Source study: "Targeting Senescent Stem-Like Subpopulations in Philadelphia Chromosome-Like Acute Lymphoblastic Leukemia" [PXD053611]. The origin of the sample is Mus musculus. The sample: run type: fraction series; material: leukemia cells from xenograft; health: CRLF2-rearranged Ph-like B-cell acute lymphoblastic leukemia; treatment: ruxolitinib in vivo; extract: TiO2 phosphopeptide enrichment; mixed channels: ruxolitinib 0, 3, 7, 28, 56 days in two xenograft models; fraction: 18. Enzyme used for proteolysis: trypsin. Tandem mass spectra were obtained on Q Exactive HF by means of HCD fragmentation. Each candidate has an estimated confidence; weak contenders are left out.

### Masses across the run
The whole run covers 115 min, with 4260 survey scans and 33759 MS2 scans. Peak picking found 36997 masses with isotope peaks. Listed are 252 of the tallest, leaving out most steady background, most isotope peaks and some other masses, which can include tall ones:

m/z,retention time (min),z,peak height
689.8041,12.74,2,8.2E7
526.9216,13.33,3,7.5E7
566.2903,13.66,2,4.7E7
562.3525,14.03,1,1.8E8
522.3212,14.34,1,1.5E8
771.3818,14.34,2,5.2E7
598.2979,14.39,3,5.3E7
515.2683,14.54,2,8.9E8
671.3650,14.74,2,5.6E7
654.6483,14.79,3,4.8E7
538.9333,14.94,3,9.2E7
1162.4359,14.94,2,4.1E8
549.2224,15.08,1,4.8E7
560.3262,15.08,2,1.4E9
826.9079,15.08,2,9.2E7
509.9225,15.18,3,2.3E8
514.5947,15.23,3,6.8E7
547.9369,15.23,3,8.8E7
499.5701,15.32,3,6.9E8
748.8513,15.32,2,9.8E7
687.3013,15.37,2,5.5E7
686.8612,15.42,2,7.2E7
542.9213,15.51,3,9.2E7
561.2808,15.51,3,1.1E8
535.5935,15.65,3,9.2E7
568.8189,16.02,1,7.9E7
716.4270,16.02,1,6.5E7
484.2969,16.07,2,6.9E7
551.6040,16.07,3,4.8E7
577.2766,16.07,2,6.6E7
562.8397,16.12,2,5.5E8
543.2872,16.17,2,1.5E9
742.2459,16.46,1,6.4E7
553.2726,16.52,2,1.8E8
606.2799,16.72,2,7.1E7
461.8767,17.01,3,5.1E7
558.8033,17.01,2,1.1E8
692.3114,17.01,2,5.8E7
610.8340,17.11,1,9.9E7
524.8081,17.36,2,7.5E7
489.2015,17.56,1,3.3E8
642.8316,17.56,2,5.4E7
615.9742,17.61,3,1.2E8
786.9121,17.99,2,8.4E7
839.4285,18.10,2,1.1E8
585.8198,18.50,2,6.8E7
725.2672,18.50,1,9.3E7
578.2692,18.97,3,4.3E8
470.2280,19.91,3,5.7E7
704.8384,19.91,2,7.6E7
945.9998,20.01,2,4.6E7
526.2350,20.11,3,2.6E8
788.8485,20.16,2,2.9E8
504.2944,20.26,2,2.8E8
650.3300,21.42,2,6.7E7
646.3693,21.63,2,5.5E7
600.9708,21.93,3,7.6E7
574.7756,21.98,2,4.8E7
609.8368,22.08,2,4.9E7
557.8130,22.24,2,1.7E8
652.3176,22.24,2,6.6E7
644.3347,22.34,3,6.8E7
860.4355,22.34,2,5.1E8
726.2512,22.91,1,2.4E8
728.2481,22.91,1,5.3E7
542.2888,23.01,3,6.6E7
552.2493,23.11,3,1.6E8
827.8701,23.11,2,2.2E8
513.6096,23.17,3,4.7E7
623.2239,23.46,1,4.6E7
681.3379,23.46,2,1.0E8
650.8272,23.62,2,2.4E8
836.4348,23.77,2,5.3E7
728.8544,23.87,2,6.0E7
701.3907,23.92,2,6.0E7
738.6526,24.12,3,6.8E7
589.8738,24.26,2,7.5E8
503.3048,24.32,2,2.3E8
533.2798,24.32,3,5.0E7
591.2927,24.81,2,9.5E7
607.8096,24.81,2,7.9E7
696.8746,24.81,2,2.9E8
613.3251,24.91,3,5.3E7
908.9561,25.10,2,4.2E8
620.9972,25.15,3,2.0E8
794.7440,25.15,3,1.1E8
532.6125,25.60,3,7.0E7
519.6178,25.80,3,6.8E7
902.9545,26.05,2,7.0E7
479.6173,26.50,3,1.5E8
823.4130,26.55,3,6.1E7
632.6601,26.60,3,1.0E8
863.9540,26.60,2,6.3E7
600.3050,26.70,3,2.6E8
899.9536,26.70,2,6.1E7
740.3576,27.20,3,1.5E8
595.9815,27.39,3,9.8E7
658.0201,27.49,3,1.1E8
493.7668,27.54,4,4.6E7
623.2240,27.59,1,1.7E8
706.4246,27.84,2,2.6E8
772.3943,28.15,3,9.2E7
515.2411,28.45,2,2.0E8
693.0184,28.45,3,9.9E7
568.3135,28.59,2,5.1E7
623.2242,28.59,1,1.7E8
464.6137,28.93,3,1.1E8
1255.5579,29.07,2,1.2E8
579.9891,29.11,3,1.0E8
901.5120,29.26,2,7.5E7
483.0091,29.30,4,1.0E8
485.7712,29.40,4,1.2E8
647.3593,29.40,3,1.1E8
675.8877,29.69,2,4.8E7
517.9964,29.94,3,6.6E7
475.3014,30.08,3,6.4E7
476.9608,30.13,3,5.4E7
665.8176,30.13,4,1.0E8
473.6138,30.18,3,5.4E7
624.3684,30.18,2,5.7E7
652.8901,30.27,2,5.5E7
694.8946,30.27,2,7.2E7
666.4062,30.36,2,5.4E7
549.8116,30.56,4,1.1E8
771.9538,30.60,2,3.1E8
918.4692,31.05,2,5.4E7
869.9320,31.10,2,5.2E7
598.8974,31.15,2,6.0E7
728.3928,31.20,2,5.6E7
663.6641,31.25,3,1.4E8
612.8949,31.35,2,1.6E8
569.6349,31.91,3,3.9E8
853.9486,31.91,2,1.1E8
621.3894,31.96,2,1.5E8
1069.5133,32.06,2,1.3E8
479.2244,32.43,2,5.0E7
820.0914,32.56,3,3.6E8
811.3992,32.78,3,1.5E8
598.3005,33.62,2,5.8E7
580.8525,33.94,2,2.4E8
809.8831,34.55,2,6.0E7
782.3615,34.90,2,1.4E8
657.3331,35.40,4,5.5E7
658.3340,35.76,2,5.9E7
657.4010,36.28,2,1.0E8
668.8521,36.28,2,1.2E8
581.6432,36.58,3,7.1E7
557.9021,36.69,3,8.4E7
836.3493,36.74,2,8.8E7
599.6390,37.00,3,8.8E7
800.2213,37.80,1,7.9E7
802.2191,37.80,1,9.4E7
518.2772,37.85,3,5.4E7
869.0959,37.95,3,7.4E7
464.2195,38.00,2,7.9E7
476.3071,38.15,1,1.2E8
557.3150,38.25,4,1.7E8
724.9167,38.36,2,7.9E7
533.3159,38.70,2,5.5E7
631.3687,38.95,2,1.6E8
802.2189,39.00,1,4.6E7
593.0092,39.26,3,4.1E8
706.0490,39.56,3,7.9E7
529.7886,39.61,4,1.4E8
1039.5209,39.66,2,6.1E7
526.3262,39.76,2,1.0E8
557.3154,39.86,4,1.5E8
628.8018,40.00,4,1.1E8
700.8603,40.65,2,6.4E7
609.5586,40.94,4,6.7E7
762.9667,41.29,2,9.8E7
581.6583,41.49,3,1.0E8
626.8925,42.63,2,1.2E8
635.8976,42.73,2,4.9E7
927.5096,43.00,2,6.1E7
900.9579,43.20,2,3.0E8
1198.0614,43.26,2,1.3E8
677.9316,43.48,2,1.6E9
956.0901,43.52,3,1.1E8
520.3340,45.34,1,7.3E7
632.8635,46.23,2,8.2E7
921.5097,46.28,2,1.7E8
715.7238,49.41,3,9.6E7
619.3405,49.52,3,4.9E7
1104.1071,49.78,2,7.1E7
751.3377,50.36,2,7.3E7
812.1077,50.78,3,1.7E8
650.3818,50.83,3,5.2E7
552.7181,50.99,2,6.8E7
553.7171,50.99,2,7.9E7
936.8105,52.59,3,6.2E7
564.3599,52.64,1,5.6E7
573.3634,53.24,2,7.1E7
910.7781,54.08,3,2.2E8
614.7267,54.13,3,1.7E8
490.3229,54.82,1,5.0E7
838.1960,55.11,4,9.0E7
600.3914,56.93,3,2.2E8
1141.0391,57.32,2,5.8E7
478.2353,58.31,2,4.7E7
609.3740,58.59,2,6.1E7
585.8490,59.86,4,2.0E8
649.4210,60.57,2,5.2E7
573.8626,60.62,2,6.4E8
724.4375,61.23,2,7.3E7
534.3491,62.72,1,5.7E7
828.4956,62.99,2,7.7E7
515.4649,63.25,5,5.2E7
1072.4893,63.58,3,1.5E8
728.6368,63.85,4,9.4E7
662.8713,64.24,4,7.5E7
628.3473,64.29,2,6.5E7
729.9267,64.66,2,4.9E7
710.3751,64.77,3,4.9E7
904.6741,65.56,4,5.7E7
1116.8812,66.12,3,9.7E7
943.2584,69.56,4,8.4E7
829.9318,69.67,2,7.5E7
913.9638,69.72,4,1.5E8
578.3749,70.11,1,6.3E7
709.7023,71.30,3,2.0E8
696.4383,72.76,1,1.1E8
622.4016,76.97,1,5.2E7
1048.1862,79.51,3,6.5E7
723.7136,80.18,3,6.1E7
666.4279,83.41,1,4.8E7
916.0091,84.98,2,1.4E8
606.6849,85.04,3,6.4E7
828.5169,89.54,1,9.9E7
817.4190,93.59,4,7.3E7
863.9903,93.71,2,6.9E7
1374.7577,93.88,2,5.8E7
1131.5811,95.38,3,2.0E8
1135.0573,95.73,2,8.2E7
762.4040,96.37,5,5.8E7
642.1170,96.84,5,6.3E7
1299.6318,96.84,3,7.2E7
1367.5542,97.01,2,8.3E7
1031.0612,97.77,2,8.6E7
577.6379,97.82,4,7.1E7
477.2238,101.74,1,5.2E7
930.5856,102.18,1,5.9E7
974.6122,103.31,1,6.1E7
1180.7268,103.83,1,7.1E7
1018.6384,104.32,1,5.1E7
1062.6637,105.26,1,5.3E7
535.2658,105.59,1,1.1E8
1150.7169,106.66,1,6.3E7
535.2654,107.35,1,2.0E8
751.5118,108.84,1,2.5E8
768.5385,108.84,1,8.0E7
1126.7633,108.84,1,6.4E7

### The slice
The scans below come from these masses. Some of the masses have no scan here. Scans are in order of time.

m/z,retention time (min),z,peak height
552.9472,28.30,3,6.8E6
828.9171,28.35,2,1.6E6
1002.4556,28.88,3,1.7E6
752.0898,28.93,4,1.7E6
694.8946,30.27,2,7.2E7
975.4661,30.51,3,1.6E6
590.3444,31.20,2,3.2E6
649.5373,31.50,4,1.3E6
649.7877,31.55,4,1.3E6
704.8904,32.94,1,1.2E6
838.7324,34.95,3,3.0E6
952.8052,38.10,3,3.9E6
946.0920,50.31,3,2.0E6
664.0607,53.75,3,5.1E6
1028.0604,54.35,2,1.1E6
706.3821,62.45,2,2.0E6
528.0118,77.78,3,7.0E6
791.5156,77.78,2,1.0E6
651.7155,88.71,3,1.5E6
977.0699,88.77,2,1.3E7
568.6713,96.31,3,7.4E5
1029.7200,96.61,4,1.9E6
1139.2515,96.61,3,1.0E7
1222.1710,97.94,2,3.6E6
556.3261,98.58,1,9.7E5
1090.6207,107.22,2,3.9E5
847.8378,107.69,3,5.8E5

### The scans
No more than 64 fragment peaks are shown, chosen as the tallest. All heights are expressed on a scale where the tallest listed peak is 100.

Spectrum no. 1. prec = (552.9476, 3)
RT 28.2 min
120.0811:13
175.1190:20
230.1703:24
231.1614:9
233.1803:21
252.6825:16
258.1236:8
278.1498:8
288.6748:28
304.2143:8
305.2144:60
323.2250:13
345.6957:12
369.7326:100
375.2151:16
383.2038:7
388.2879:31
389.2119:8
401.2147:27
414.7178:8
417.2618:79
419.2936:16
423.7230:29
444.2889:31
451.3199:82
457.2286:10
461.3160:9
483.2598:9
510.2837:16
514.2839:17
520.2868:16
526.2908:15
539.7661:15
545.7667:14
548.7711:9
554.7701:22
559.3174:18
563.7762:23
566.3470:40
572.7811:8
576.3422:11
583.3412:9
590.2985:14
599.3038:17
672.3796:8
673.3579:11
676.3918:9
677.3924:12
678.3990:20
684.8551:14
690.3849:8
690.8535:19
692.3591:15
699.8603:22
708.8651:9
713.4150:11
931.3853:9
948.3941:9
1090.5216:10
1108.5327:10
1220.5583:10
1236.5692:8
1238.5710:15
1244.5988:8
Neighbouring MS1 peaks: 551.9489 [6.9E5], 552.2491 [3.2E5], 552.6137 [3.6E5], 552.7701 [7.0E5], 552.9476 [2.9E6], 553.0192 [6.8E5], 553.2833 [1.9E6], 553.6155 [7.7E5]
Annotation: 451.3199 = y1 +K[TMTpro], 566.3470 = y2 +D, 713.4150 = y3 +F, 461.3160 = b1 +[TMTpro]-R, 231.1614 = b1^2+, 576.3422 = b2 +D, 288.6748 = b2^2+, 690.3849 = b3 +N, 345.6957 = b3^2+, 389.2119 = b4^2+ +S, 559.3174 = b2-NH3, 672.3796 = b3-H2O, 673.3579 = b3-NH3, 423.7230 = b5-H3PO4^2+, 1108.5327 = b7-H3PO4, 554.7701 = b7-H3PO4^2+, 520.2868 = prec-H3PO4^3+, 120.0811 = Imm-F, 305.2144 = tag ion
Best candidate: [TMTpro]-RDNSS[Phospho]FDK[TMTpro]
Confidence: 95%
Next best: none

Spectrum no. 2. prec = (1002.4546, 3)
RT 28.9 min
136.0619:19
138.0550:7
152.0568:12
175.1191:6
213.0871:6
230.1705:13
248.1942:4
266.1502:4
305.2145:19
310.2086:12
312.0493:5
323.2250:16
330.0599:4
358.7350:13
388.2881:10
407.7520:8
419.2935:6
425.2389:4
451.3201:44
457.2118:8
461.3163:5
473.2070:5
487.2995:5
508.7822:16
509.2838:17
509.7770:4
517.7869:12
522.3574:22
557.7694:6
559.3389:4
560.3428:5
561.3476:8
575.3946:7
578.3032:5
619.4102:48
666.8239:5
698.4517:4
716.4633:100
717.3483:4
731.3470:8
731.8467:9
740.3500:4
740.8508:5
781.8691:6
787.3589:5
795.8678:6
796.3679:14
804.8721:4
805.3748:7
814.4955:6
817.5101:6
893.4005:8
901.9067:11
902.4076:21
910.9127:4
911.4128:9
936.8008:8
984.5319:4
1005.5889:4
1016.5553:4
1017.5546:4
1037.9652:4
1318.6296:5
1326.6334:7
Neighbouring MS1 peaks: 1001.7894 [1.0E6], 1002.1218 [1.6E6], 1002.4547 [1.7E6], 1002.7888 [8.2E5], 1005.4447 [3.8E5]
Annotation: 451.3201 = y1 +K[TMTpro], 522.3574 = y2 +A, 619.4102 = y3 +P, 310.2086 = y3^2+, 716.4633 = y4 +P, 358.7350 = y4^2+, 817.5101 = y5 +T, 461.3163 = b1 +[TMTpro]-R, 557.7694 = b6^2+, 698.4517 = y4-H2O, 814.4955 = b4-H3PO4, 407.7520 = b4-H3PO4^2+, 1016.5553 = b6-H3PO4, 508.7822 = b6-H3PO4^2+, 740.3500 = b10-H3PO4^2+, 804.8721 = b11-H3PO4^2+, 910.9127 = b13-H3PO4^2+, 213.0871 = internal PD, 266.1502 = internal PPA, 305.2145 = tag ion, 509.2838 = b6-H3PO4^2+ iso1, 740.8508 = b10-H3PO4^2+ iso1, 805.3748 = b11-H3PO4^2+ iso1, 911.4128 = b13-H3PO4^2+ iso1, 1017.5546 = b6-H3PO4 iso1
Best candidate: [TMTpro]-RRQS[Phospho]SDSC[Carbamidomethyl]SEEPDS[Phospho]TTPPAK[TMTpro] as its M+2 isotope
Confidence: 55%
Next best: [TMTpro]-RRQS[Phospho]SDSC[Carbamidomethyl]SEEPDST[Phospho]TPPAK[TMTpro] as its M+2 isotope (prob. 20%); [TMTpro]-RRQS[Phospho]SDSC[Carbamidomethyl]SEEPDSTT[Phospho]PPAK[TMTpro] as its M+2 isotope (prob. 10%)

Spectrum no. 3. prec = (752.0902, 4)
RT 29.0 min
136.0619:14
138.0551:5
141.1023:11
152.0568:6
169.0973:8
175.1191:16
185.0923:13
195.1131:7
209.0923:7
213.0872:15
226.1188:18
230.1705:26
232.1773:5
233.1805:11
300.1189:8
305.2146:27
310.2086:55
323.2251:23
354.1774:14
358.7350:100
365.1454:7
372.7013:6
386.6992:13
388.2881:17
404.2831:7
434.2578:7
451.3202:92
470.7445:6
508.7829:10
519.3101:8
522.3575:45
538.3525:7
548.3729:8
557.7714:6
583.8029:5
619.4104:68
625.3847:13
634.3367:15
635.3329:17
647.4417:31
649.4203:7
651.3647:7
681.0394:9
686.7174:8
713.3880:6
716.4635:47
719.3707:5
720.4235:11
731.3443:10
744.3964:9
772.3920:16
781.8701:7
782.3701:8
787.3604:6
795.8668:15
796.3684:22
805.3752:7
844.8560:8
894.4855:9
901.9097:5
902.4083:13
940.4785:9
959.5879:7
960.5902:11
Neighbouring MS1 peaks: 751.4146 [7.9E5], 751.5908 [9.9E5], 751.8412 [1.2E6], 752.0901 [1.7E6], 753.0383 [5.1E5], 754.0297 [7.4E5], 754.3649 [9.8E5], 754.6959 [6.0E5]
Annotation: 451.3202 = y1 +K[TMTpro], 522.3575 = y2 +A, 619.4104 = y3 +P, 310.2086 = y3^2+, 716.4635 = y4 +P, 358.7350 = y4^2+, 557.7714 = b6^2+, 508.7829 = b6-H3PO4^2+, 844.8560 = b11-H3PO4^2+, 141.1023 = internal PA-CO, 169.0973 = internal PA, 185.0923 = internal PD-CO, 195.1131 = internal PP, 213.0872 = internal PD, 300.1189 = internal PDS, 305.2146 = tag ion
Best candidate: [TMTpro]-RRQSS[Phospho]DSC[Carbamidomethyl]S[Phospho]EEPDSTTPPAK[TMTpro] as its M+2 isotope
Confidence: 25%
Next best: [TMTpro]-RRQS[Phospho]SDS[Phospho]C[Carbamidomethyl]SEEPDSTTPPAK[TMTpro] as its M+2 isotope (prob. 20%); [TMTpro]-RRQS[Phospho]SDSC[Carbamidomethyl]S[Phospho]EEPDSTTPPAK[TMTpro] as its M+2 isotope (prob. 20%); [TMTpro]-RRQSS[Phospho]DS[Phospho]C[Carbamidomethyl]SEEPDSTTPPAK[TMTpro] as its M+2 isotope (prob. 20%)

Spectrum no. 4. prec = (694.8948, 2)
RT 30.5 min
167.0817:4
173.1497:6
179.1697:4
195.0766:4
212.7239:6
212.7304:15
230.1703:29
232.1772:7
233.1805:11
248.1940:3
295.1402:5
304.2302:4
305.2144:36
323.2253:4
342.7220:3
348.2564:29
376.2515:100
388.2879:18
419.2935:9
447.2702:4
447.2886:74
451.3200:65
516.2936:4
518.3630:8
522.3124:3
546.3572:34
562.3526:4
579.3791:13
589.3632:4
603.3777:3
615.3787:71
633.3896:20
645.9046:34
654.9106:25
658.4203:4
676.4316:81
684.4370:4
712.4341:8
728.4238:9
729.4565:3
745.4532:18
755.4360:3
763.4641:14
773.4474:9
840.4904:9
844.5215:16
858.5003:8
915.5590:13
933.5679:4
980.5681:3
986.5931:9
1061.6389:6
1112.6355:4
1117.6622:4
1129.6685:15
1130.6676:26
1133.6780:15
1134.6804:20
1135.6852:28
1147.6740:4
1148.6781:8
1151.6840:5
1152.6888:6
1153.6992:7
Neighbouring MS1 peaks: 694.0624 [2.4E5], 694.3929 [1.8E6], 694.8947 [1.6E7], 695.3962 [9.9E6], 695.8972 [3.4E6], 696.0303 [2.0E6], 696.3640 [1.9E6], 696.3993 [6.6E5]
Annotation: 451.3200 = y1 +K[TMTpro], 579.3791 = y2 +Q, 676.4316 = y3 +P, 376.2515 = b1 +[TMTpro]-A, 447.2886 = b2 +A, 546.3572 = b3 +V, 562.3526 = y2-NH3, 658.4203 = y3-H2O, 745.4532 = y4-H3PO4, 844.5215 = y5-H3PO4, 915.5590 = y6-H3PO4, 615.3787 = b4-H3PO4, 712.4341 = b5-H3PO4, 840.4904 = b6-H3PO4, 348.2564 = a1, 419.2935 = a2, 518.3630 = a3, 645.9046 = prec-H3PO4^2+, 305.2144 = tag ion
Best candidate: [TMTpro]-AAVS[Phospho]PQK[TMTpro]
Confidence: 85%
Next best: none

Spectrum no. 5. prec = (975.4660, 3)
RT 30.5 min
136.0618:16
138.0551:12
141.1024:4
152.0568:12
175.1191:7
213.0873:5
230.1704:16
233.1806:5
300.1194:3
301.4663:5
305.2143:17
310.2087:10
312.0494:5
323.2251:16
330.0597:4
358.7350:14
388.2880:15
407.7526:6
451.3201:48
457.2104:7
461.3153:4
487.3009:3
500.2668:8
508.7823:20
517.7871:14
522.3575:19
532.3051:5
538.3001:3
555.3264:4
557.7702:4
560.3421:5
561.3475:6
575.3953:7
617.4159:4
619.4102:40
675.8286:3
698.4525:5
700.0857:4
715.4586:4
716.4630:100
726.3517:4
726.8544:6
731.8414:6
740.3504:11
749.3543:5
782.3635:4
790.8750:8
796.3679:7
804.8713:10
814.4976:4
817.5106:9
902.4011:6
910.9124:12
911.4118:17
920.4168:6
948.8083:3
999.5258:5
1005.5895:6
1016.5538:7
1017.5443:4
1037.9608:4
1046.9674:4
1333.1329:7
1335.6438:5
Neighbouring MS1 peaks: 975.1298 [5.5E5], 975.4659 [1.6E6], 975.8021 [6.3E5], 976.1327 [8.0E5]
Annotation: 451.3201 = y1 +K[TMTpro], 522.3575 = y2 +A, 619.4102 = y3 +P, 310.2087 = y3^2+, 716.4630 = y4 +P, 358.7350 = y4^2+, 817.5106 = y5 +T, 1005.5895 = y7 +ST, 461.3153 = b1 +[TMTpro]-R, 617.4159 = b2 +R, 557.7702 = b6^2+, 698.4525 = y4-H2O, 814.4976 = b4-H3PO4, 407.7526 = b4-H3PO4^2+, 1016.5538 = b6-H3PO4, 508.7823 = b6-H3PO4^2+, 675.8286 = b9-H3PO4^2+, 740.3504 = b10-H3PO4^2+, 804.8713 = b11-H3PO4^2+, 910.9124 = b13-H3PO4^2+, 213.0873 = internal PD, 300.1194 = internal PDS, 305.2143 = tag ion, 911.4118 = b13-H3PO4^2+ iso1
Best candidate: [TMTpro]-RRQS[Phospho]SDSC[Carbamidomethyl]SEEPDSTTPPAK[TMTpro] as its M+1 isotope
Confidence: 90%
Next best: none

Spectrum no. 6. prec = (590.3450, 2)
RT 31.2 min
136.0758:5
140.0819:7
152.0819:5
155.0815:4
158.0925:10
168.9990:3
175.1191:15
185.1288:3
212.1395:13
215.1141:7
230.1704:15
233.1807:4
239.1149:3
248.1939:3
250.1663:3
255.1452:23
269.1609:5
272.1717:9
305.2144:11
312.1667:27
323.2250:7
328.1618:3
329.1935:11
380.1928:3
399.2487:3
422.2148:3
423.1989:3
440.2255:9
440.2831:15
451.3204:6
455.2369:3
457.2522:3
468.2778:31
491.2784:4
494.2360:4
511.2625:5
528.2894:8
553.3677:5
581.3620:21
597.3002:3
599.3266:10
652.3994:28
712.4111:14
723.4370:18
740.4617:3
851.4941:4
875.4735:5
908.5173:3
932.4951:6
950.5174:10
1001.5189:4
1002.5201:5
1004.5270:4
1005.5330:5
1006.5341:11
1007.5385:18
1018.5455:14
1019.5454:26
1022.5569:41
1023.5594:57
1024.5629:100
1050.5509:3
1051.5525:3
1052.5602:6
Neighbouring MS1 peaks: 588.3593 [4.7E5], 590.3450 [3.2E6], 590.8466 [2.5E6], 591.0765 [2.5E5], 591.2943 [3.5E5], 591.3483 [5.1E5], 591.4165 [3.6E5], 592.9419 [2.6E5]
Annotation: 175.1191 = y1 +R, 272.1717 = y2 +P, 329.1935 = y3 +G, 457.2522 = y4 +Q, 528.2894 = y5 +A, 599.3266 = y6 +A, 712.4111 = y7 +I, 468.2778 = b1 +[TMTpro]-Y, 581.3620 = b2 +I, 652.3994 = b3 +A, 723.4370 = b4 +A, 851.4941 = b5 +Q, 908.5173 = b6 +G, 158.0925 = y1-NH3, 255.1452 = y2-NH3, 312.1667 = y3-NH3, 440.2255 = y4-NH3, 511.2625 = y5-NH3, 440.2831 = a1, 553.3677 = a2, 328.1618 = internal AAQG, 136.0758 = Imm-Y, 305.2144 = tag ion
Best candidate: [TMTpro]-YIAAQGPR
Confidence: 99%
Next best: none

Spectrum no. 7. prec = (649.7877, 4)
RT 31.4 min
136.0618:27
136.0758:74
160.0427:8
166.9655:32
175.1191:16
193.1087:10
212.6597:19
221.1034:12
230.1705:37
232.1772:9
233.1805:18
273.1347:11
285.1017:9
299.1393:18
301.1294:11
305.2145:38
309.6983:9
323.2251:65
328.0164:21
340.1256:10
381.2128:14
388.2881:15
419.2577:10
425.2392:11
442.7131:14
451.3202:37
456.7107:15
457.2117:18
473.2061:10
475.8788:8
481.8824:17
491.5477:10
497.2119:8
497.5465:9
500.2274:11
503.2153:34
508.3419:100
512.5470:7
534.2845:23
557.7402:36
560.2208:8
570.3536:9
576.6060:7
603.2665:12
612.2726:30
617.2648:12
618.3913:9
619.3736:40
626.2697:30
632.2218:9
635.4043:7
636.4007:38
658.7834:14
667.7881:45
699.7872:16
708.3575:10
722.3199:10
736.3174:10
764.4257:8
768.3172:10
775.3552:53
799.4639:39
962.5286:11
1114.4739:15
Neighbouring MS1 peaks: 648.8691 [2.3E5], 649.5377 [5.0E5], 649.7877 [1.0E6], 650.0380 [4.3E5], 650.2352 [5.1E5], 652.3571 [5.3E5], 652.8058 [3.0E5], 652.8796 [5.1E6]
Annotation: 451.3202 = y1 +K[TMTpro], 508.3419 = y2 +G, 636.4007 = y3 +Q, 799.4639 = y4 +Y, 962.5286 = y5 +Y, 419.2577 = b1 +[TMTpro]-N, 534.2845 = b2 +D, 618.3913 = y3-H2O, 619.3736 = y3-NH3, 775.3552 = b5-H3PO4, 456.7107 = b6-H3PO4^2+, 500.2274 = b7-H3PO4^2+, 1114.4739 = b8-H3PO4, 557.7402 = b8-H3PO4^2+, 626.2697 = b9-H3PO4^2+, 699.7872 = b10-H3PO4^2+, 768.3172 = b11-H3PO4^2+, 273.1347 = internal HY-CO, 285.1017 = internal HM[Oxidation], 301.1294 = internal HY, 340.1256 = internal DHS, 136.0758 = Imm-Y, 305.2145 = tag ion, 457.2117 = b6-H3PO4^2+ iso1
Best candidate: [TMTpro]-NDS[Phospho]GDHSDHM[Oxidation]HYYQGK[TMTpro] as its M+1 isotope
Confidence: 99%
Next best: none

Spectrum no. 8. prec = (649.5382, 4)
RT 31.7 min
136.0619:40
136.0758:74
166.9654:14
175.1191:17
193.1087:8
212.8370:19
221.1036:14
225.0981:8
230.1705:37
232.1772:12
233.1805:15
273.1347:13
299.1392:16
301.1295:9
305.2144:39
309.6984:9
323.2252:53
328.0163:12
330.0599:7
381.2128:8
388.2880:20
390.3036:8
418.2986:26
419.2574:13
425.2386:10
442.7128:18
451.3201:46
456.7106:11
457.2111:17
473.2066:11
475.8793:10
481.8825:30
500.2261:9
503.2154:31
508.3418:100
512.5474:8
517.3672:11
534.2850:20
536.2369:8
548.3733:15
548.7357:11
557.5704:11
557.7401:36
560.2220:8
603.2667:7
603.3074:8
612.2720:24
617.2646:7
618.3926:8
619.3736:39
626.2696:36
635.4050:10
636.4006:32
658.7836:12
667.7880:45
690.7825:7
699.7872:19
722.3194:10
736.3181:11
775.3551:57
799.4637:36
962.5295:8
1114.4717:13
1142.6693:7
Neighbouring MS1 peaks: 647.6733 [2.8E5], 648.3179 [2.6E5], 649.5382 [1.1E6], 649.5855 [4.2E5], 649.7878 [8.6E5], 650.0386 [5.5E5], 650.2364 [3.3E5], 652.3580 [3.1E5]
Annotation: 451.3201 = y1 +K[TMTpro], 508.3418 = y2 +G, 636.4006 = y3 +Q, 799.4637 = y4 +Y, 962.5295 = y5 +Y, 419.2574 = b1 +[TMTpro]-N, 534.2850 = b2 +D, 618.3926 = y3-H2O, 619.3736 = y3-NH3, 603.3074 = b3-H3PO4, 775.3551 = b5-H3PO4, 456.7106 = b6-H3PO4^2+, 500.2261 = b7-H3PO4^2+, 1114.4717 = b8-H3PO4, 557.7401 = b8-H3PO4^2+, 626.2696 = b9-H3PO4^2+, 699.7872 = b10-H3PO4^2+, 225.0981 = internal HS, 273.1347 = internal HY-CO, 301.1295 = internal HY, 136.0758 = Imm-Y, 305.2144 = tag ion
Best candidate: [TMTpro]-NDS[Phospho]GDHSDHM[Oxidation]HYYQGK[TMTpro]
Confidence: 99%
Next best: none

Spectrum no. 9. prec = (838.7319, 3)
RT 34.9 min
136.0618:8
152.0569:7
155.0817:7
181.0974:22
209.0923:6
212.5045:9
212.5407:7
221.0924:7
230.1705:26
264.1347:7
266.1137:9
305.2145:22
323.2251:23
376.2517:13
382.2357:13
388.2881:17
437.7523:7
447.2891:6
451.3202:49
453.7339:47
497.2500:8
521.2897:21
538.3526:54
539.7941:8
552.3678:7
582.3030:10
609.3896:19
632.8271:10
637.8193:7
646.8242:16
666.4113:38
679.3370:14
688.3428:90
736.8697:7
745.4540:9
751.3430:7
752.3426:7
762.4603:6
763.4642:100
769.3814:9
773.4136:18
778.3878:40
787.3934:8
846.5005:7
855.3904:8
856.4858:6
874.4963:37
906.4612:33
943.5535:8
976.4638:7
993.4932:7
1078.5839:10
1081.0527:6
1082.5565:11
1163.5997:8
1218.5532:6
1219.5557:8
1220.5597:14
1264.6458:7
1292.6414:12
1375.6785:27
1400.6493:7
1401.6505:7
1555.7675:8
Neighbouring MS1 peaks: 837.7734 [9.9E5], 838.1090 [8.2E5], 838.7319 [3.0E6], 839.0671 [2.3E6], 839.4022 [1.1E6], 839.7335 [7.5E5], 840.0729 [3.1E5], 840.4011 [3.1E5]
Annotation: 451.3202 = y1 +K[TMTpro], 538.3526 = y2 +S, 609.3896 = y3 +A, 666.4113 = y4 +G, 763.4642 = y5 +P, 382.2357 = y5^2+, 521.2897 = b2 +[TMTpro]-TD, 906.4612 = b6, 453.7339 = b6^2+, 993.4932 = b7 +S, 497.2500 = b7^2+, 1163.5997 = b9 +IG, 582.3030 = b9^2+, 1292.6414 = b10 +E, 646.8242 = b10^2+, 745.4540 = y5-H2O, 846.5005 = y6-H3PO4, 943.5535 = y7-H3PO4, 752.3426 = y11-H2O^2+, 976.4638 = b7-NH3, 637.8193 = b10-H2O^2+, 1375.6785 = b11-H3PO4, 688.3428 = b11-H3PO4^2+, 736.8697 = b12-H3PO4^2+, 1264.6458 = a10, 155.0817 = internal PG, 305.2145 = tag ion
Best candidate: [TMTpro]-TDRGGDSIGET[Phospho]PT[Phospho]PGASK[TMTpro]
Confidence: 99%
Next best: none

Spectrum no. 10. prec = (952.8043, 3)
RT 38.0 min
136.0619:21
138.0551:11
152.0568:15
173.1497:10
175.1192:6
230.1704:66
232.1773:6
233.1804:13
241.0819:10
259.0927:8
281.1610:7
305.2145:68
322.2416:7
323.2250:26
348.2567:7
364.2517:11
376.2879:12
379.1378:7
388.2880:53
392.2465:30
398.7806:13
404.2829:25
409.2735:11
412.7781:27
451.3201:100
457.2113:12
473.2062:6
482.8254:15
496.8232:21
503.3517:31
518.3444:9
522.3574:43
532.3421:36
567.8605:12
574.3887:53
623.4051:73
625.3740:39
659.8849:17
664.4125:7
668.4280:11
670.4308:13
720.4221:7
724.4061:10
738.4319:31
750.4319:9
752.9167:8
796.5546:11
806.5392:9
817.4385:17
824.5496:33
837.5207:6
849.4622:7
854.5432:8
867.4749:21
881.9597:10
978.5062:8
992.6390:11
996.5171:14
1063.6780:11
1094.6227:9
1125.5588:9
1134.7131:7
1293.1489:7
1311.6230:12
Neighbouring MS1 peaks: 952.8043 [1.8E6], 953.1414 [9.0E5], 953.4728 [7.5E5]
Annotation: 451.3201 = y1 +K[TMTpro], 522.3574 = y2 +A, 623.4051 = y3 +T, 738.4319 = y4 +D, 867.4749 = y5 +E, 996.5171 = y6 +E, 1125.5588 = y7 +E, 1311.6230 = y9 +GE, 392.2465 = b1 +[TMTpro]-S, 824.5496 = b2 +K[TMTpro], 412.7781 = b2^2+, 992.6390 = b4 +PA, 496.8232 = b4^2+, 1063.6780 = b5 +A, 532.3421 = b5^2+, 1134.7131 = b6 +A, 567.8605 = b6^2+, 625.3740 = b7^2+ +D, 720.4221 = y4-H2O, 849.4622 = y5-H2O, 978.5062 = y6-H2O, 806.5392 = b2-H2O, 659.8849 = b8-H3PO4^2+, 724.4061 = b9-H3PO4^2+, 752.9167 = b10-H3PO4^2+, 817.4385 = b11-H3PO4^2+, 881.9597 = b12-H3PO4^2+, 364.2517 = a1, 796.5546 = a2, 241.0819 = internal EE-H2O, 259.0927 = internal EE, 305.2145 = tag ion
Best candidate: [TMTpro]-SK[TMTpro]PAAADS[Phospho]EGEEEEDTAK[TMTpro]
Confidence: 99%
Next best: none

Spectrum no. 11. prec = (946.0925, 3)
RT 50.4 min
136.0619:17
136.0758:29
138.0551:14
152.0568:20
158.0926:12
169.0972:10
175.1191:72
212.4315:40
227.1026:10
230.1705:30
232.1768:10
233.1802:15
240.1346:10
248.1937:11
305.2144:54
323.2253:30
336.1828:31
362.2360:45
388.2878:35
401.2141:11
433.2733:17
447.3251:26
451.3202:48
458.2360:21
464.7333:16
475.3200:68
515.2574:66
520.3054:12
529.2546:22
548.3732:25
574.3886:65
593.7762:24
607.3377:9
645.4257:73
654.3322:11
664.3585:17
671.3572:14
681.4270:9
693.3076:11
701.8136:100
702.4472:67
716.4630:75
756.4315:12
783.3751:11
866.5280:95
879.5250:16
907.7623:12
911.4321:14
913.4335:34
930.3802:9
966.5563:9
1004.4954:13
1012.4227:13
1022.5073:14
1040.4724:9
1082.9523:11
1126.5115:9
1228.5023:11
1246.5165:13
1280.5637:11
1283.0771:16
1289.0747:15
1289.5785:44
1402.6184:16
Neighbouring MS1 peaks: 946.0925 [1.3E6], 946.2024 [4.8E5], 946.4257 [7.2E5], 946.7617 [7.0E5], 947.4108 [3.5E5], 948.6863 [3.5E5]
Annotation: 175.1191 = y1 +R, 401.2141 = y3 +PE, 458.2360 = y4 +G, 515.2574 = y5 +G, 671.3572 = y6 +R, 336.1828 = y6^2+, 464.7333 = y8^2+ +QE, 529.2546 = y9^2+ +E, 593.7762 = y10^2+ +E, 1402.6184 = y12 +SE, 701.8136 = y12^2+, 362.2360 = b1 +[TMTpro]-G, 475.3200 = b2 +L, 574.3886 = b3 +V, 645.4257 = b4 +A, 716.4630 = b5 +A, 879.5250 = b6 +Y, 966.5563 = b7 +S, 158.0926 = y1-NH3, 654.3322 = y6-NH3, 783.3751 = y7-NH3, 911.4321 = y8-NH3, 1040.4724 = y9-NH3, 930.3802 = y17-H3PO4^2+, 1082.9523 = y20-H3PO4^2+, 447.3251 = a2, 913.4335 = prec-H3PO4^3+, 227.1026 = internal PE, 136.0758 = Imm-Y, 305.2144 = tag ion
Best candidate: [TMTpro]-GLVAAYSGES[Phospho]DSEEEQERGGPER
Confidence: 65%
Next best: [TMTpro]-GLVAAYS[Phospho]GESDSEEEQERGGPER (prob. 35%)

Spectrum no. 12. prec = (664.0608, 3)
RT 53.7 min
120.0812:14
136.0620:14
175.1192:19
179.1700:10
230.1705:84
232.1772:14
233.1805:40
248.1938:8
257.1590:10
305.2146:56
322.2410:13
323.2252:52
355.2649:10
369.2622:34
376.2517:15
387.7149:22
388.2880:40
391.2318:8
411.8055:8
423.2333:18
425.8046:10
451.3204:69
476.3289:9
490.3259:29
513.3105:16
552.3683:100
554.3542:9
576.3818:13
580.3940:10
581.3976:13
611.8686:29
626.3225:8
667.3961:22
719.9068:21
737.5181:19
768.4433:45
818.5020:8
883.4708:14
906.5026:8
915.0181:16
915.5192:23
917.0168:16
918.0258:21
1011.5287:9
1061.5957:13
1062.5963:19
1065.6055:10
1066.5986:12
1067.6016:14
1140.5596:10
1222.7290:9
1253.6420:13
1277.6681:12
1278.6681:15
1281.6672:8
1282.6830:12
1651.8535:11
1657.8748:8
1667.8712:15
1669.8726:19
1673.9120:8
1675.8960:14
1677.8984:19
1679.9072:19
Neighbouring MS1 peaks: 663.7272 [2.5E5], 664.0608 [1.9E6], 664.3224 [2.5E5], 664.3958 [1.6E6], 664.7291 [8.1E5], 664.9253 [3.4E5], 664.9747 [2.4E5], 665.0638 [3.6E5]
Annotation: 451.3204 = y1 +K[TMTpro], 552.3683 = y2 +T, 667.3961 = y3 +D, 768.4433 = y4 +T, 883.4708 = y5 +D, 1011.5287 = y6 +Q, 737.5181 = b1 +[TMTpro]-K[TMTpro], 369.2622 = b1^2+, 425.8046 = b2^2+ +I, 490.3259 = b3^2+ +E, 554.3542 = b4^2+ +Q, 1222.7290 = b5 +D, 611.8686 = b5^2+, 719.9068 = b7^2+ +TD, 305.2146 = tag ion
Best candidate: [TMTpro]-K[TMTpro]IEQDTDTK[TMTpro]
Confidence: 99%
Next best: none

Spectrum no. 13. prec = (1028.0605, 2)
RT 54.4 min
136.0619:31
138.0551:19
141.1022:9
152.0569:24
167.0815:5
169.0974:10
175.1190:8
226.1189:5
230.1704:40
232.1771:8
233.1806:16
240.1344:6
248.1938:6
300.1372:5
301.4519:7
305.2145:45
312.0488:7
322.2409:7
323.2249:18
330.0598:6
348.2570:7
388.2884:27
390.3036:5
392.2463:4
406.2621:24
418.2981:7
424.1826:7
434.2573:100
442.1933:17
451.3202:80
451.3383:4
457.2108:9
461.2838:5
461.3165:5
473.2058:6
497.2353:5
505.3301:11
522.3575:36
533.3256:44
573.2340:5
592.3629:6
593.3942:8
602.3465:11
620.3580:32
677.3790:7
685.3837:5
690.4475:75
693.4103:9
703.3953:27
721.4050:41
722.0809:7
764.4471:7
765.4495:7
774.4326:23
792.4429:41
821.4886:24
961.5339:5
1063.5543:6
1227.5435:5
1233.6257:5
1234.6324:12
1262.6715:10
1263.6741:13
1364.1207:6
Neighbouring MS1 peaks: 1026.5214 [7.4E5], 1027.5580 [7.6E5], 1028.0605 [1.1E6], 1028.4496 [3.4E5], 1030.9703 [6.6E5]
Annotation: 451.3202 = y1 +K[TMTpro], 522.3575 = y2 +A, 593.3942 = y3 +A, 690.4475 = y4 +P, 821.4886 = y5 +M, 1262.6715 = y10, 434.2573 = b1 +[TMTpro]-E, 533.3256 = b2 +V, 620.3580 = b3 +S, 721.4050 = b4 +T, 792.4429 = b5 +A, 1233.6257 = b10, 602.3465 = b3-H2O, 703.3953 = b4-H2O, 774.4326 = b5-H2O, 406.2621 = a1, 505.3301 = a2, 592.3629 = a3, 693.4103 = a4, 764.4471 = a5, 141.1022 = internal AP-CO, 169.0974 = internal AP, 226.1189 = internal PAG, 240.1344 = internal APA, 300.1372 = internal MPA, 442.1933 = internal PAGTD, 573.2340 = internal PAGTDM, 305.2145 = tag ion, 765.4495 = a5 iso1, 1234.6324 = b10 iso1, 1263.6741 = y10 iso1
Best candidate: [TMTpro]-EVSTAPAGTDMPAAK[TMTpro] as its M+1 isotope
Confidence: 99%
Next best: none

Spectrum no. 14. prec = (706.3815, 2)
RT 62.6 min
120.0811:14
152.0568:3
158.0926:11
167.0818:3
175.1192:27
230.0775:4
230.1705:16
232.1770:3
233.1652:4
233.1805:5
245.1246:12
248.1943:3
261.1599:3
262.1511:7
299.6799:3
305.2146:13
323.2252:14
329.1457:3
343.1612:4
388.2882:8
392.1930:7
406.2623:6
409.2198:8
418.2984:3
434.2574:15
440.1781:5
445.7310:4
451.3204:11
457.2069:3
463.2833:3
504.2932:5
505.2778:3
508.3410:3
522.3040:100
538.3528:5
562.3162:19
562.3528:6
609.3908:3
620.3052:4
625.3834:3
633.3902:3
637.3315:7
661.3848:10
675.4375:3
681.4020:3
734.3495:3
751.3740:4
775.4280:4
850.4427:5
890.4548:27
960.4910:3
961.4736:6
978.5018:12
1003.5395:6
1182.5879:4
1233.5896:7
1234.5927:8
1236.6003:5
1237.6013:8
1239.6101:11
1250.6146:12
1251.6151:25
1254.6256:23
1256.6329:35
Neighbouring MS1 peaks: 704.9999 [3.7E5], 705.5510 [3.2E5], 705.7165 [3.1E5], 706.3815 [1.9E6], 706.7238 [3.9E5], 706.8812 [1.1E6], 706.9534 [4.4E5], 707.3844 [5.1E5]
Annotation: 175.1192 = y1 +R, 262.1511 = y2 +S, 409.2198 = y3 +F, 522.3040 = y4 +L, 637.3315 = y5 +D, 751.3740 = y6 +N, 850.4427 = y7 +V, 978.5018 = y8 +Q, 434.2574 = b1 +[TMTpro]-E, 562.3162 = b2 +Q, 661.3848 = b3 +V, 775.4280 = b4 +N, 890.4548 = b5 +D, 1003.5395 = b6 +L, 158.0926 = y1-NH3, 245.1246 = y2-NH3, 392.1930 = y3-NH3, 504.2932 = y4-H2O, 505.2778 = y4-NH3, 620.3052 = y5-NH3, 734.3495 = y6-NH3, 960.4910 = y8-H2O, 961.4736 = y8-NH3, 406.2623 = a1, 633.3902 = a3, 230.0775 = internal ND, 233.1652 = internal LF-CO, 261.1599 = internal LF, 329.1457 = internal VND, 343.1612 = internal NDL, 457.2069 = internal QVND, 120.0811 = Imm-F, 305.2146 = tag ion
Best candidate: [TMTpro]-EQVNDLFSR
Confidence: 99%
Next best: none

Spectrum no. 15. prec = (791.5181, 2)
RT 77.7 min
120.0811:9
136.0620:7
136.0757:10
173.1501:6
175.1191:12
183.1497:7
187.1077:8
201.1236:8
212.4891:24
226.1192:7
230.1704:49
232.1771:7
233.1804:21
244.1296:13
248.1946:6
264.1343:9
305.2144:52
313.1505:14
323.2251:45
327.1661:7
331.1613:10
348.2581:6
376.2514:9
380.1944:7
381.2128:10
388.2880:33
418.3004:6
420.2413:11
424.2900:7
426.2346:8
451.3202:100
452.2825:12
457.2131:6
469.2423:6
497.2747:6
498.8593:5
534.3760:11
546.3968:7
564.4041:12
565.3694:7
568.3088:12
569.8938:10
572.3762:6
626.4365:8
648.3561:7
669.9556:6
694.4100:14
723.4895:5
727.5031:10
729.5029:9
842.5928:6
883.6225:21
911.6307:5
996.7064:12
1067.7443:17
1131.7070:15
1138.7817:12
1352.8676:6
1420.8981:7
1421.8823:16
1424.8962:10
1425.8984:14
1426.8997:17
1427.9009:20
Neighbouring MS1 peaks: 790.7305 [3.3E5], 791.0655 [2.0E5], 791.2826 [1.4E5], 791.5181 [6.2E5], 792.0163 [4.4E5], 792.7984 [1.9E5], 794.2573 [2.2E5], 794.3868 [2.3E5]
Annotation: 451.3202 = y1 +K[TMTpro], 883.6225 = y2 +K[TMTpro], 996.7064 = y3 +L, 1067.7443 = y4 +A, 1138.7817 = y5 +A, 569.8938 = y5^2+, 626.4365 = y6^2+ +L, 669.9556 = y7^2+ +S, 244.1296 = b3 +SGV, 331.1613 = b4 +S, 1131.7070 = b9, 226.1192 = b3-H2O, 313.1505 = b4-H2O, 426.2346 = b5-H2O, 497.2747 = b6-H2O, 568.3088 = b7-H2O, 305.2144 = tag ion
Best candidate: SGVSLAALK[TMTpro]K[TMTpro]
Confidence: 90%
Next best: none

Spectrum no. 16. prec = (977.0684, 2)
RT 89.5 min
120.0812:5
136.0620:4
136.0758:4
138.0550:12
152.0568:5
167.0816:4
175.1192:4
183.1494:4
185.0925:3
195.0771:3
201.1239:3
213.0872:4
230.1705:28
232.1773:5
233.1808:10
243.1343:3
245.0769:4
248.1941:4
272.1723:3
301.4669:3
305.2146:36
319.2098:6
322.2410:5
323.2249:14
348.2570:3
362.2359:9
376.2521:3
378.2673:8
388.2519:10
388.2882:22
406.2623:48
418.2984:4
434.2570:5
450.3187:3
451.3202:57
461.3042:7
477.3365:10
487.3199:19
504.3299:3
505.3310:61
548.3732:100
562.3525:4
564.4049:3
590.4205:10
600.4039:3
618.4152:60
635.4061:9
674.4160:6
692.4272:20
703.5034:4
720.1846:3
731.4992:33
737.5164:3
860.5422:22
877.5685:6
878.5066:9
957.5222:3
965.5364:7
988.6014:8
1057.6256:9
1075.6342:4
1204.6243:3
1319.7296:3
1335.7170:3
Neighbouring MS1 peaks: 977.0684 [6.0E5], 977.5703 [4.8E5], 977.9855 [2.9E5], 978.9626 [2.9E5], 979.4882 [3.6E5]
Annotation: 451.3202 = y1 +K[TMTpro], 548.3732 = y2 +P, 635.4061 = y3 +S, 692.4272 = y4 +G, 878.5066 = y5 +W, 965.5364 = y6 +S, 1335.7170 = y9 +IEQ, 406.2623 = b1 +[TMTpro]-T, 505.3310 = b2 +V, 618.4152 = b3 +I, 731.4992 = b4 +I, 860.5422 = b5 +E, 988.6014 = b6 +Q, 1075.6342 = b7 +S, 674.4160 = y4-H2O, 1204.6243 = y8-H2O, 487.3199 = b2-H2O, 600.4039 = b3-H2O, 1057.6256 = b7-H2O, 378.2673 = a1, 477.3365 = a2, 590.4205 = a3, 703.5034 = a4, 167.0816 = internal SP-H2O, 185.0925 = internal SP, 243.1343 = internal IE, 305.2146 = tag ion
Best candidate: [TMTpro]-TVIIEQSWGSPK[TMTpro]
Confidence: 99%
Next best: none

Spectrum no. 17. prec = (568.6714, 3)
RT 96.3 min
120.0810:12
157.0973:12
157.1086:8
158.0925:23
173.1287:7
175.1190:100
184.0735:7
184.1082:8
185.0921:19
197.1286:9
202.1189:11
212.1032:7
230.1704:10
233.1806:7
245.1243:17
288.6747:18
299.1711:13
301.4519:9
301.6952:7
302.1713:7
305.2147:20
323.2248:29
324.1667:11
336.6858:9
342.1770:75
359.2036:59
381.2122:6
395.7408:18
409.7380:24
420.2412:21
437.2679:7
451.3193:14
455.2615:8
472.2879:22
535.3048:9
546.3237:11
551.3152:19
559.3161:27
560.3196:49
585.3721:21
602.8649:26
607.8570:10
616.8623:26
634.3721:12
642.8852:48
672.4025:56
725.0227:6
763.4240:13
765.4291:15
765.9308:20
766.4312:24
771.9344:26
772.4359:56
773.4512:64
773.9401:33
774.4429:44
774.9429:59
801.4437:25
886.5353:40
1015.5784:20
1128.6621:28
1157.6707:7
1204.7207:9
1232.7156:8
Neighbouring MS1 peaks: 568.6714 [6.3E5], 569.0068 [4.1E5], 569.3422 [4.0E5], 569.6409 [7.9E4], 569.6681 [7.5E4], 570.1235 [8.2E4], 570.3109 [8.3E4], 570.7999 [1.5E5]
Annotation: 175.1190 = y1 +R, 359.2036 = y3 +PS, 472.2879 = y4 +L, 585.3721 = y5 +L, 672.4025 = y6 +S, 773.4512 = y7 +T, 886.5353 = y8 +I, 1015.5784 = y9 +E, 1128.6621 = y10 +I, 642.8852 = y11^2+ +R, 420.2412 = b1 +[TMTpro]-D, 288.6747 = b2^2+ +R, 409.7380 = b4^2+ +IE, 560.3196 = b7^2+ +ITS, 1232.7156 = b8 +L, 616.8623 = b8^2+, 157.1086 = y1-H2O, 158.0925 = y1-NH3, 245.1243 = y2-NH3, 342.1770 = y3-NH3, 455.2615 = y4-NH3, 634.3721 = y11-NH3^2+, 559.3161 = b2-NH3, 801.4437 = b4-NH3, 551.3152 = b7-H2O^2+, 607.8570 = b8-H2O^2+, 1204.7207 = a8, 157.0973 = internal PS-CO, 185.0921 = internal PS, 302.1713 = internal ITS, 305.2147 = tag ion
Best candidate: [TMTpro]-DRIEITSLLPSR
Confidence: 99%
Next best: none

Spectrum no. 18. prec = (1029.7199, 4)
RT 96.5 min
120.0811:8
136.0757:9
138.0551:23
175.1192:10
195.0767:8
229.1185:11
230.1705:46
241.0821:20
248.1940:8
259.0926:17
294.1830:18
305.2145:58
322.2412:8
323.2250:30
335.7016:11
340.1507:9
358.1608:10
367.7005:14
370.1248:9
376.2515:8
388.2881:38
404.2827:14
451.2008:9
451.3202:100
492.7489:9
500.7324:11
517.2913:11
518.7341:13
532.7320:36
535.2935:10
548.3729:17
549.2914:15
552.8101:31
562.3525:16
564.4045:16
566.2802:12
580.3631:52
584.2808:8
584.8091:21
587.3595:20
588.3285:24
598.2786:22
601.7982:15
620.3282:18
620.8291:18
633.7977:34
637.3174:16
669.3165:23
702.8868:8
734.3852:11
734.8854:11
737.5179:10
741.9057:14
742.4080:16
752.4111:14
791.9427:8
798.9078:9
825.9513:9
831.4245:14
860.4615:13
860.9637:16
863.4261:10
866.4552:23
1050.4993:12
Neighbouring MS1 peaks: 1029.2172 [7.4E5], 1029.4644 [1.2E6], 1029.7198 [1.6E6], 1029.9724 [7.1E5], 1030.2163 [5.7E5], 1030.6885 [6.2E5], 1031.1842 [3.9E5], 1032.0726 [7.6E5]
Annotation: nothing assigned
Best candidate: no reliable match

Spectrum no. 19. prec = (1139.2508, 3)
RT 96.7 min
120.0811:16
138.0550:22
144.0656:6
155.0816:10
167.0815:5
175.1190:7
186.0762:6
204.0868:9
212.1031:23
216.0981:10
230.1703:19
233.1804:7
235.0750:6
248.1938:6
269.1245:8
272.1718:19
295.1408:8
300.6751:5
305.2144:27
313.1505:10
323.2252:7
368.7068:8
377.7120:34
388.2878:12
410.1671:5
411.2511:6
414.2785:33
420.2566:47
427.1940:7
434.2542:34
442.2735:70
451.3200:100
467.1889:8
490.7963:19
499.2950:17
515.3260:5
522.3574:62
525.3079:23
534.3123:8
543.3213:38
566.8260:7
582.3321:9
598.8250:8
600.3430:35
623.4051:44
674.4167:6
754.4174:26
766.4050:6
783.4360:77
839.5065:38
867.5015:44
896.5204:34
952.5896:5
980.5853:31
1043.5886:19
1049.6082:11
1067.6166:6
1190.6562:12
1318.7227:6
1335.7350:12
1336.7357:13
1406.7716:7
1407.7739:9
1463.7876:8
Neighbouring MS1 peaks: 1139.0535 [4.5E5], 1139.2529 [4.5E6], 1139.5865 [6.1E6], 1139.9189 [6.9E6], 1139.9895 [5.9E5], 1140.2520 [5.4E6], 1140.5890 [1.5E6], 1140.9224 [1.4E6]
Annotation: 451.3200 = y1 +K[TMTpro], 522.3574 = y2 +A, 623.4051 = y3 +T, 783.4360 = y4 +C[Carbamidomethyl], 896.5204 = y5 +I, 1043.5886 = y6 +F, 1190.6562 = y7 +F, 1318.7227 = y8 +Q, 442.2735 = b1 +[TMTpro]-H, 543.3213 = b2 +T, 600.3430 = b3 +G, 300.6751 = b3^2+, 754.4174 = b5 +PG, 377.7120 = b5^2+, 867.5015 = b6 +I, 434.2542 = b6^2+, 980.5853 = b7 +L, 490.7963 = b7^2+, 1067.6166 = b8 +S, 534.3123 = b8^2+, 766.4050 = y4-NH3, 525.3079 = b2-H2O, 582.3321 = b3-H2O, 368.7068 = b5-H2O^2+, 1049.6082 = b8-H2O, 598.8250 = b9-H2O^2+, 1335.7350 = b11-CH4SO, 1406.7716 = b12-CH4SO, 1463.7876 = b13-CH4SO, 414.2785 = a1, 515.3260 = a2, 839.5065 = a6, 952.5896 = a7, 155.0816 = internal GP, 212.1031 = internal PN, 216.0981 = internal NT, 235.0750 = internal SM[Oxidation], 269.1245 = internal GPN, 295.1408 = internal PNT-H2O, 313.1505 = internal PNT, 427.1940 = internal PNTN, 120.0811 = Imm-F, 305.2144 = tag ion, 1336.7357 = b11-CH4SO iso1, 1407.7739 = b12-CH4SO iso1
Best candidate: [TMTpro]-HTGPGILSM[Oxidation]ANAGPNTNGSQFFIC[Carbamidomethyl]TAK[TMTpro]
Confidence: 99%
Next best: none

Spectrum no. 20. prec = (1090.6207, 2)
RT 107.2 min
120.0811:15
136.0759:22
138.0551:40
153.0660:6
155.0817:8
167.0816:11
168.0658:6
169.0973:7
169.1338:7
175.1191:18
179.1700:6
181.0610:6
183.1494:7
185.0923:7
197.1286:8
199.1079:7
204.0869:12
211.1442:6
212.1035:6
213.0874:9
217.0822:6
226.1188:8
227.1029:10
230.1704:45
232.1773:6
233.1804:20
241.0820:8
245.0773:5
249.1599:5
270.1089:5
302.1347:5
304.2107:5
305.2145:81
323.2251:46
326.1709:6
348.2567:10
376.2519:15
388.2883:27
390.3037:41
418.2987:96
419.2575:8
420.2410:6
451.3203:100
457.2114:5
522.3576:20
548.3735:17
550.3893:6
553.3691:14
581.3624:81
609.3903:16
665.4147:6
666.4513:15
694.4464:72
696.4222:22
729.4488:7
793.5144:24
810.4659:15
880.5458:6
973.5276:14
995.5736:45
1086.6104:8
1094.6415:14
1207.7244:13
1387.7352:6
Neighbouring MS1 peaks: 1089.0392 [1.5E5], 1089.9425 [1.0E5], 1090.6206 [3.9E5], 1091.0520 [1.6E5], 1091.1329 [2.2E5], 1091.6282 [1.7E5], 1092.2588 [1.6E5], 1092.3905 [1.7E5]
Annotation: 451.3203 = y1 +K[TMTpro], 522.3576 = y2 +A, 609.3903 = y3 +S, 696.4222 = y4 +S, 810.4659 = y5 +N, 973.5276 = y6 +Y, 1086.6104 = y7 +L, 1387.7352 = y10 +SDV, 418.2987 = b1 +[TMTpro]-L, 581.3624 = b2 +Y, 694.4464 = b3 +L, 793.5144 = b4 +V, 880.5458 = b5 +S, 995.5736 = b6 +D, 1094.6415 = b7 +V, 1207.7244 = b8 +L, 390.3037 = a1, 553.3691 = a2, 666.4513 = a3, 302.1347 = internal VSD, 136.0759 = Imm-Y, 305.2145 = tag ion
Best candidate: [TMTpro]-LYLVSDVLYNSSAK[TMTpro]
Confidence: 90%
Next best: none

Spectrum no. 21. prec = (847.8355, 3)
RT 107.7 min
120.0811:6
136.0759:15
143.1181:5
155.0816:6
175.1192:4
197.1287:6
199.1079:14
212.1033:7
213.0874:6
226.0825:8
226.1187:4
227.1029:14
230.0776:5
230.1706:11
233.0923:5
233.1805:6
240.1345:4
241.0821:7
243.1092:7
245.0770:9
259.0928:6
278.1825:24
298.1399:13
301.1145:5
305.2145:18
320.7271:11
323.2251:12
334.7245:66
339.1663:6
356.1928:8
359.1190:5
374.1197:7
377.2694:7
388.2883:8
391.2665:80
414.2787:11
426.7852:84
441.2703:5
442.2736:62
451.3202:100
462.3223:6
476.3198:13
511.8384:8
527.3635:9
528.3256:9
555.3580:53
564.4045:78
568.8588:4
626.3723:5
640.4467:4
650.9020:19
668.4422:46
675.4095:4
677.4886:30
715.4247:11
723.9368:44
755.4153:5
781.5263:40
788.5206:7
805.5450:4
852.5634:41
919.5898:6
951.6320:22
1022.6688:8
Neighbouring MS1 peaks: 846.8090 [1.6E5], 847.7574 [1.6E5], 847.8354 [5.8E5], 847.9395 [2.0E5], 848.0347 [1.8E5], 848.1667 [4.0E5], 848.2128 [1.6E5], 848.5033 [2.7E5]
Annotation: 451.3202 = y1 +K[TMTpro], 564.4045 = y2 +L, 677.4886 = y3 +L, 805.5450 = y4 +Q, 919.5898 = y5 +N, 442.2736 = b1 +[TMTpro]-H, 555.3580 = b2 +I, 278.1825 = b2^2+, 668.4422 = b3 +L, 334.7245 = b3^2+, 781.5263 = b4 +L, 391.2665 = b4^2+, 852.5634 = b5 +A, 426.7852 = b5^2+, 951.6320 = b6 +V, 476.3198 = b6^2+, 1022.6688 = b7 +A, 511.8384 = b7^2+, 568.8588 = b8^2+ +N, 626.3723 = b9^2+ +D, 755.4153 = b11^2+ +EE, 788.5206 = y4-NH3, 414.2787 = a1, 527.3635 = a2, 640.4467 = a3, 230.0776 = internal ND, 241.0821 = internal EE-H2O, 243.1092 = internal NQ, 245.0770 = internal DE, 259.0928 = internal EE, 301.1145 = internal AND, 356.1928 = internal LNQ, 359.1190 = internal NDE, 374.1197 = internal DEE, 305.2145 = tag ion
Best candidate: [TMTpro]-HILLAVANDEELNQLLK[TMTpro]
Confidence: 99%
Next best: none

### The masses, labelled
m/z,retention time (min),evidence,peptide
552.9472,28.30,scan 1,[TMTpro]-RDNSS[Phospho]FDK[TMTpro]
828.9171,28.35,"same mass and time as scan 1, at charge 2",[TMTpro]-RDNSS[Phospho]FDK[TMTpro]
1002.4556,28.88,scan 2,[TMTpro]-RRQS[Phospho]SDSC[Carbamidomethyl]SEEPDS[Phospho]TTPPAK[TMTpro] as its M+2 isotope (site uncertain)
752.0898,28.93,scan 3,[TMTpro]-RRQSS[Phospho]DSC[Carbamidomethyl]S[Phospho]EEPDSTTPPAK[TMTpro] as its M+2 isotope (site uncertain)
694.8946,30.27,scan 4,[TMTpro]-AAVS[Phospho]PQK[TMTpro]
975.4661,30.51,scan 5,[TMTpro]-RRQS[Phospho]SDSC[Carbamidomethyl]SEEPDSTTPPAK[TMTpro] as its M+1 isotope
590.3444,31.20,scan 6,[TMTpro]-YIAAQGPR
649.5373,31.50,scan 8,[TMTpro]-NDS[Phospho]GDHSDHM[Oxidation]HYYQGK[TMTpro]
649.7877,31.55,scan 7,[TMTpro]-NDS[Phospho]GDHSDHM[Oxidation]HYYQGK[TMTpro] as its M+1 isotope
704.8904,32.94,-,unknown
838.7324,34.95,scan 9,[TMTpro]-TDRGGDSIGET[Phospho]PT[Phospho]PGASK[TMTpro]
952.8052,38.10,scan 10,[TMTpro]-SK[TMTpro]PAAADS[Phospho]EGEEEEDTAK[TMTpro]
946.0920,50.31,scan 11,[TMTpro]-GLVAAYSGES[Phospho]DSEEEQERGGPER (site uncertain)
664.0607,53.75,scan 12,[TMTpro]-K[TMTpro]IEQDTDTK[TMTpro]
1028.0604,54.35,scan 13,[TMTpro]-EVSTAPAGTDMPAAK[TMTpro] as its M+1 isotope
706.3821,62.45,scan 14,[TMTpro]-EQVNDLFSR
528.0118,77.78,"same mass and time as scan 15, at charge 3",SGVSLAALK[TMTpro]K[TMTpro]
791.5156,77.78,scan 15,SGVSLAALK[TMTpro]K[TMTpro]
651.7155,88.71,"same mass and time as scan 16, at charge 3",[TMTpro]-TVIIEQSWGSPK[TMTpro]
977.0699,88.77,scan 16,[TMTpro]-TVIIEQSWGSPK[TMTpro]
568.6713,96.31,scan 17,[TMTpro]-DRIEITSLLPSR
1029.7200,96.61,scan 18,unknown
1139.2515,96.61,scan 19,[TMTpro]-HTGPGILSM[Oxidation]ANAGPNTNGSQFFIC[Carbamidomethyl]TAK[TMTpro]
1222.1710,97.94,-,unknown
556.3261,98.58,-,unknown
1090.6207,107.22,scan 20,[TMTpro]-LYLVSDVLYNSSAK[TMTpro]
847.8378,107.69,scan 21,[TMTpro]-HILLAVANDEELNQLLK[TMTpro]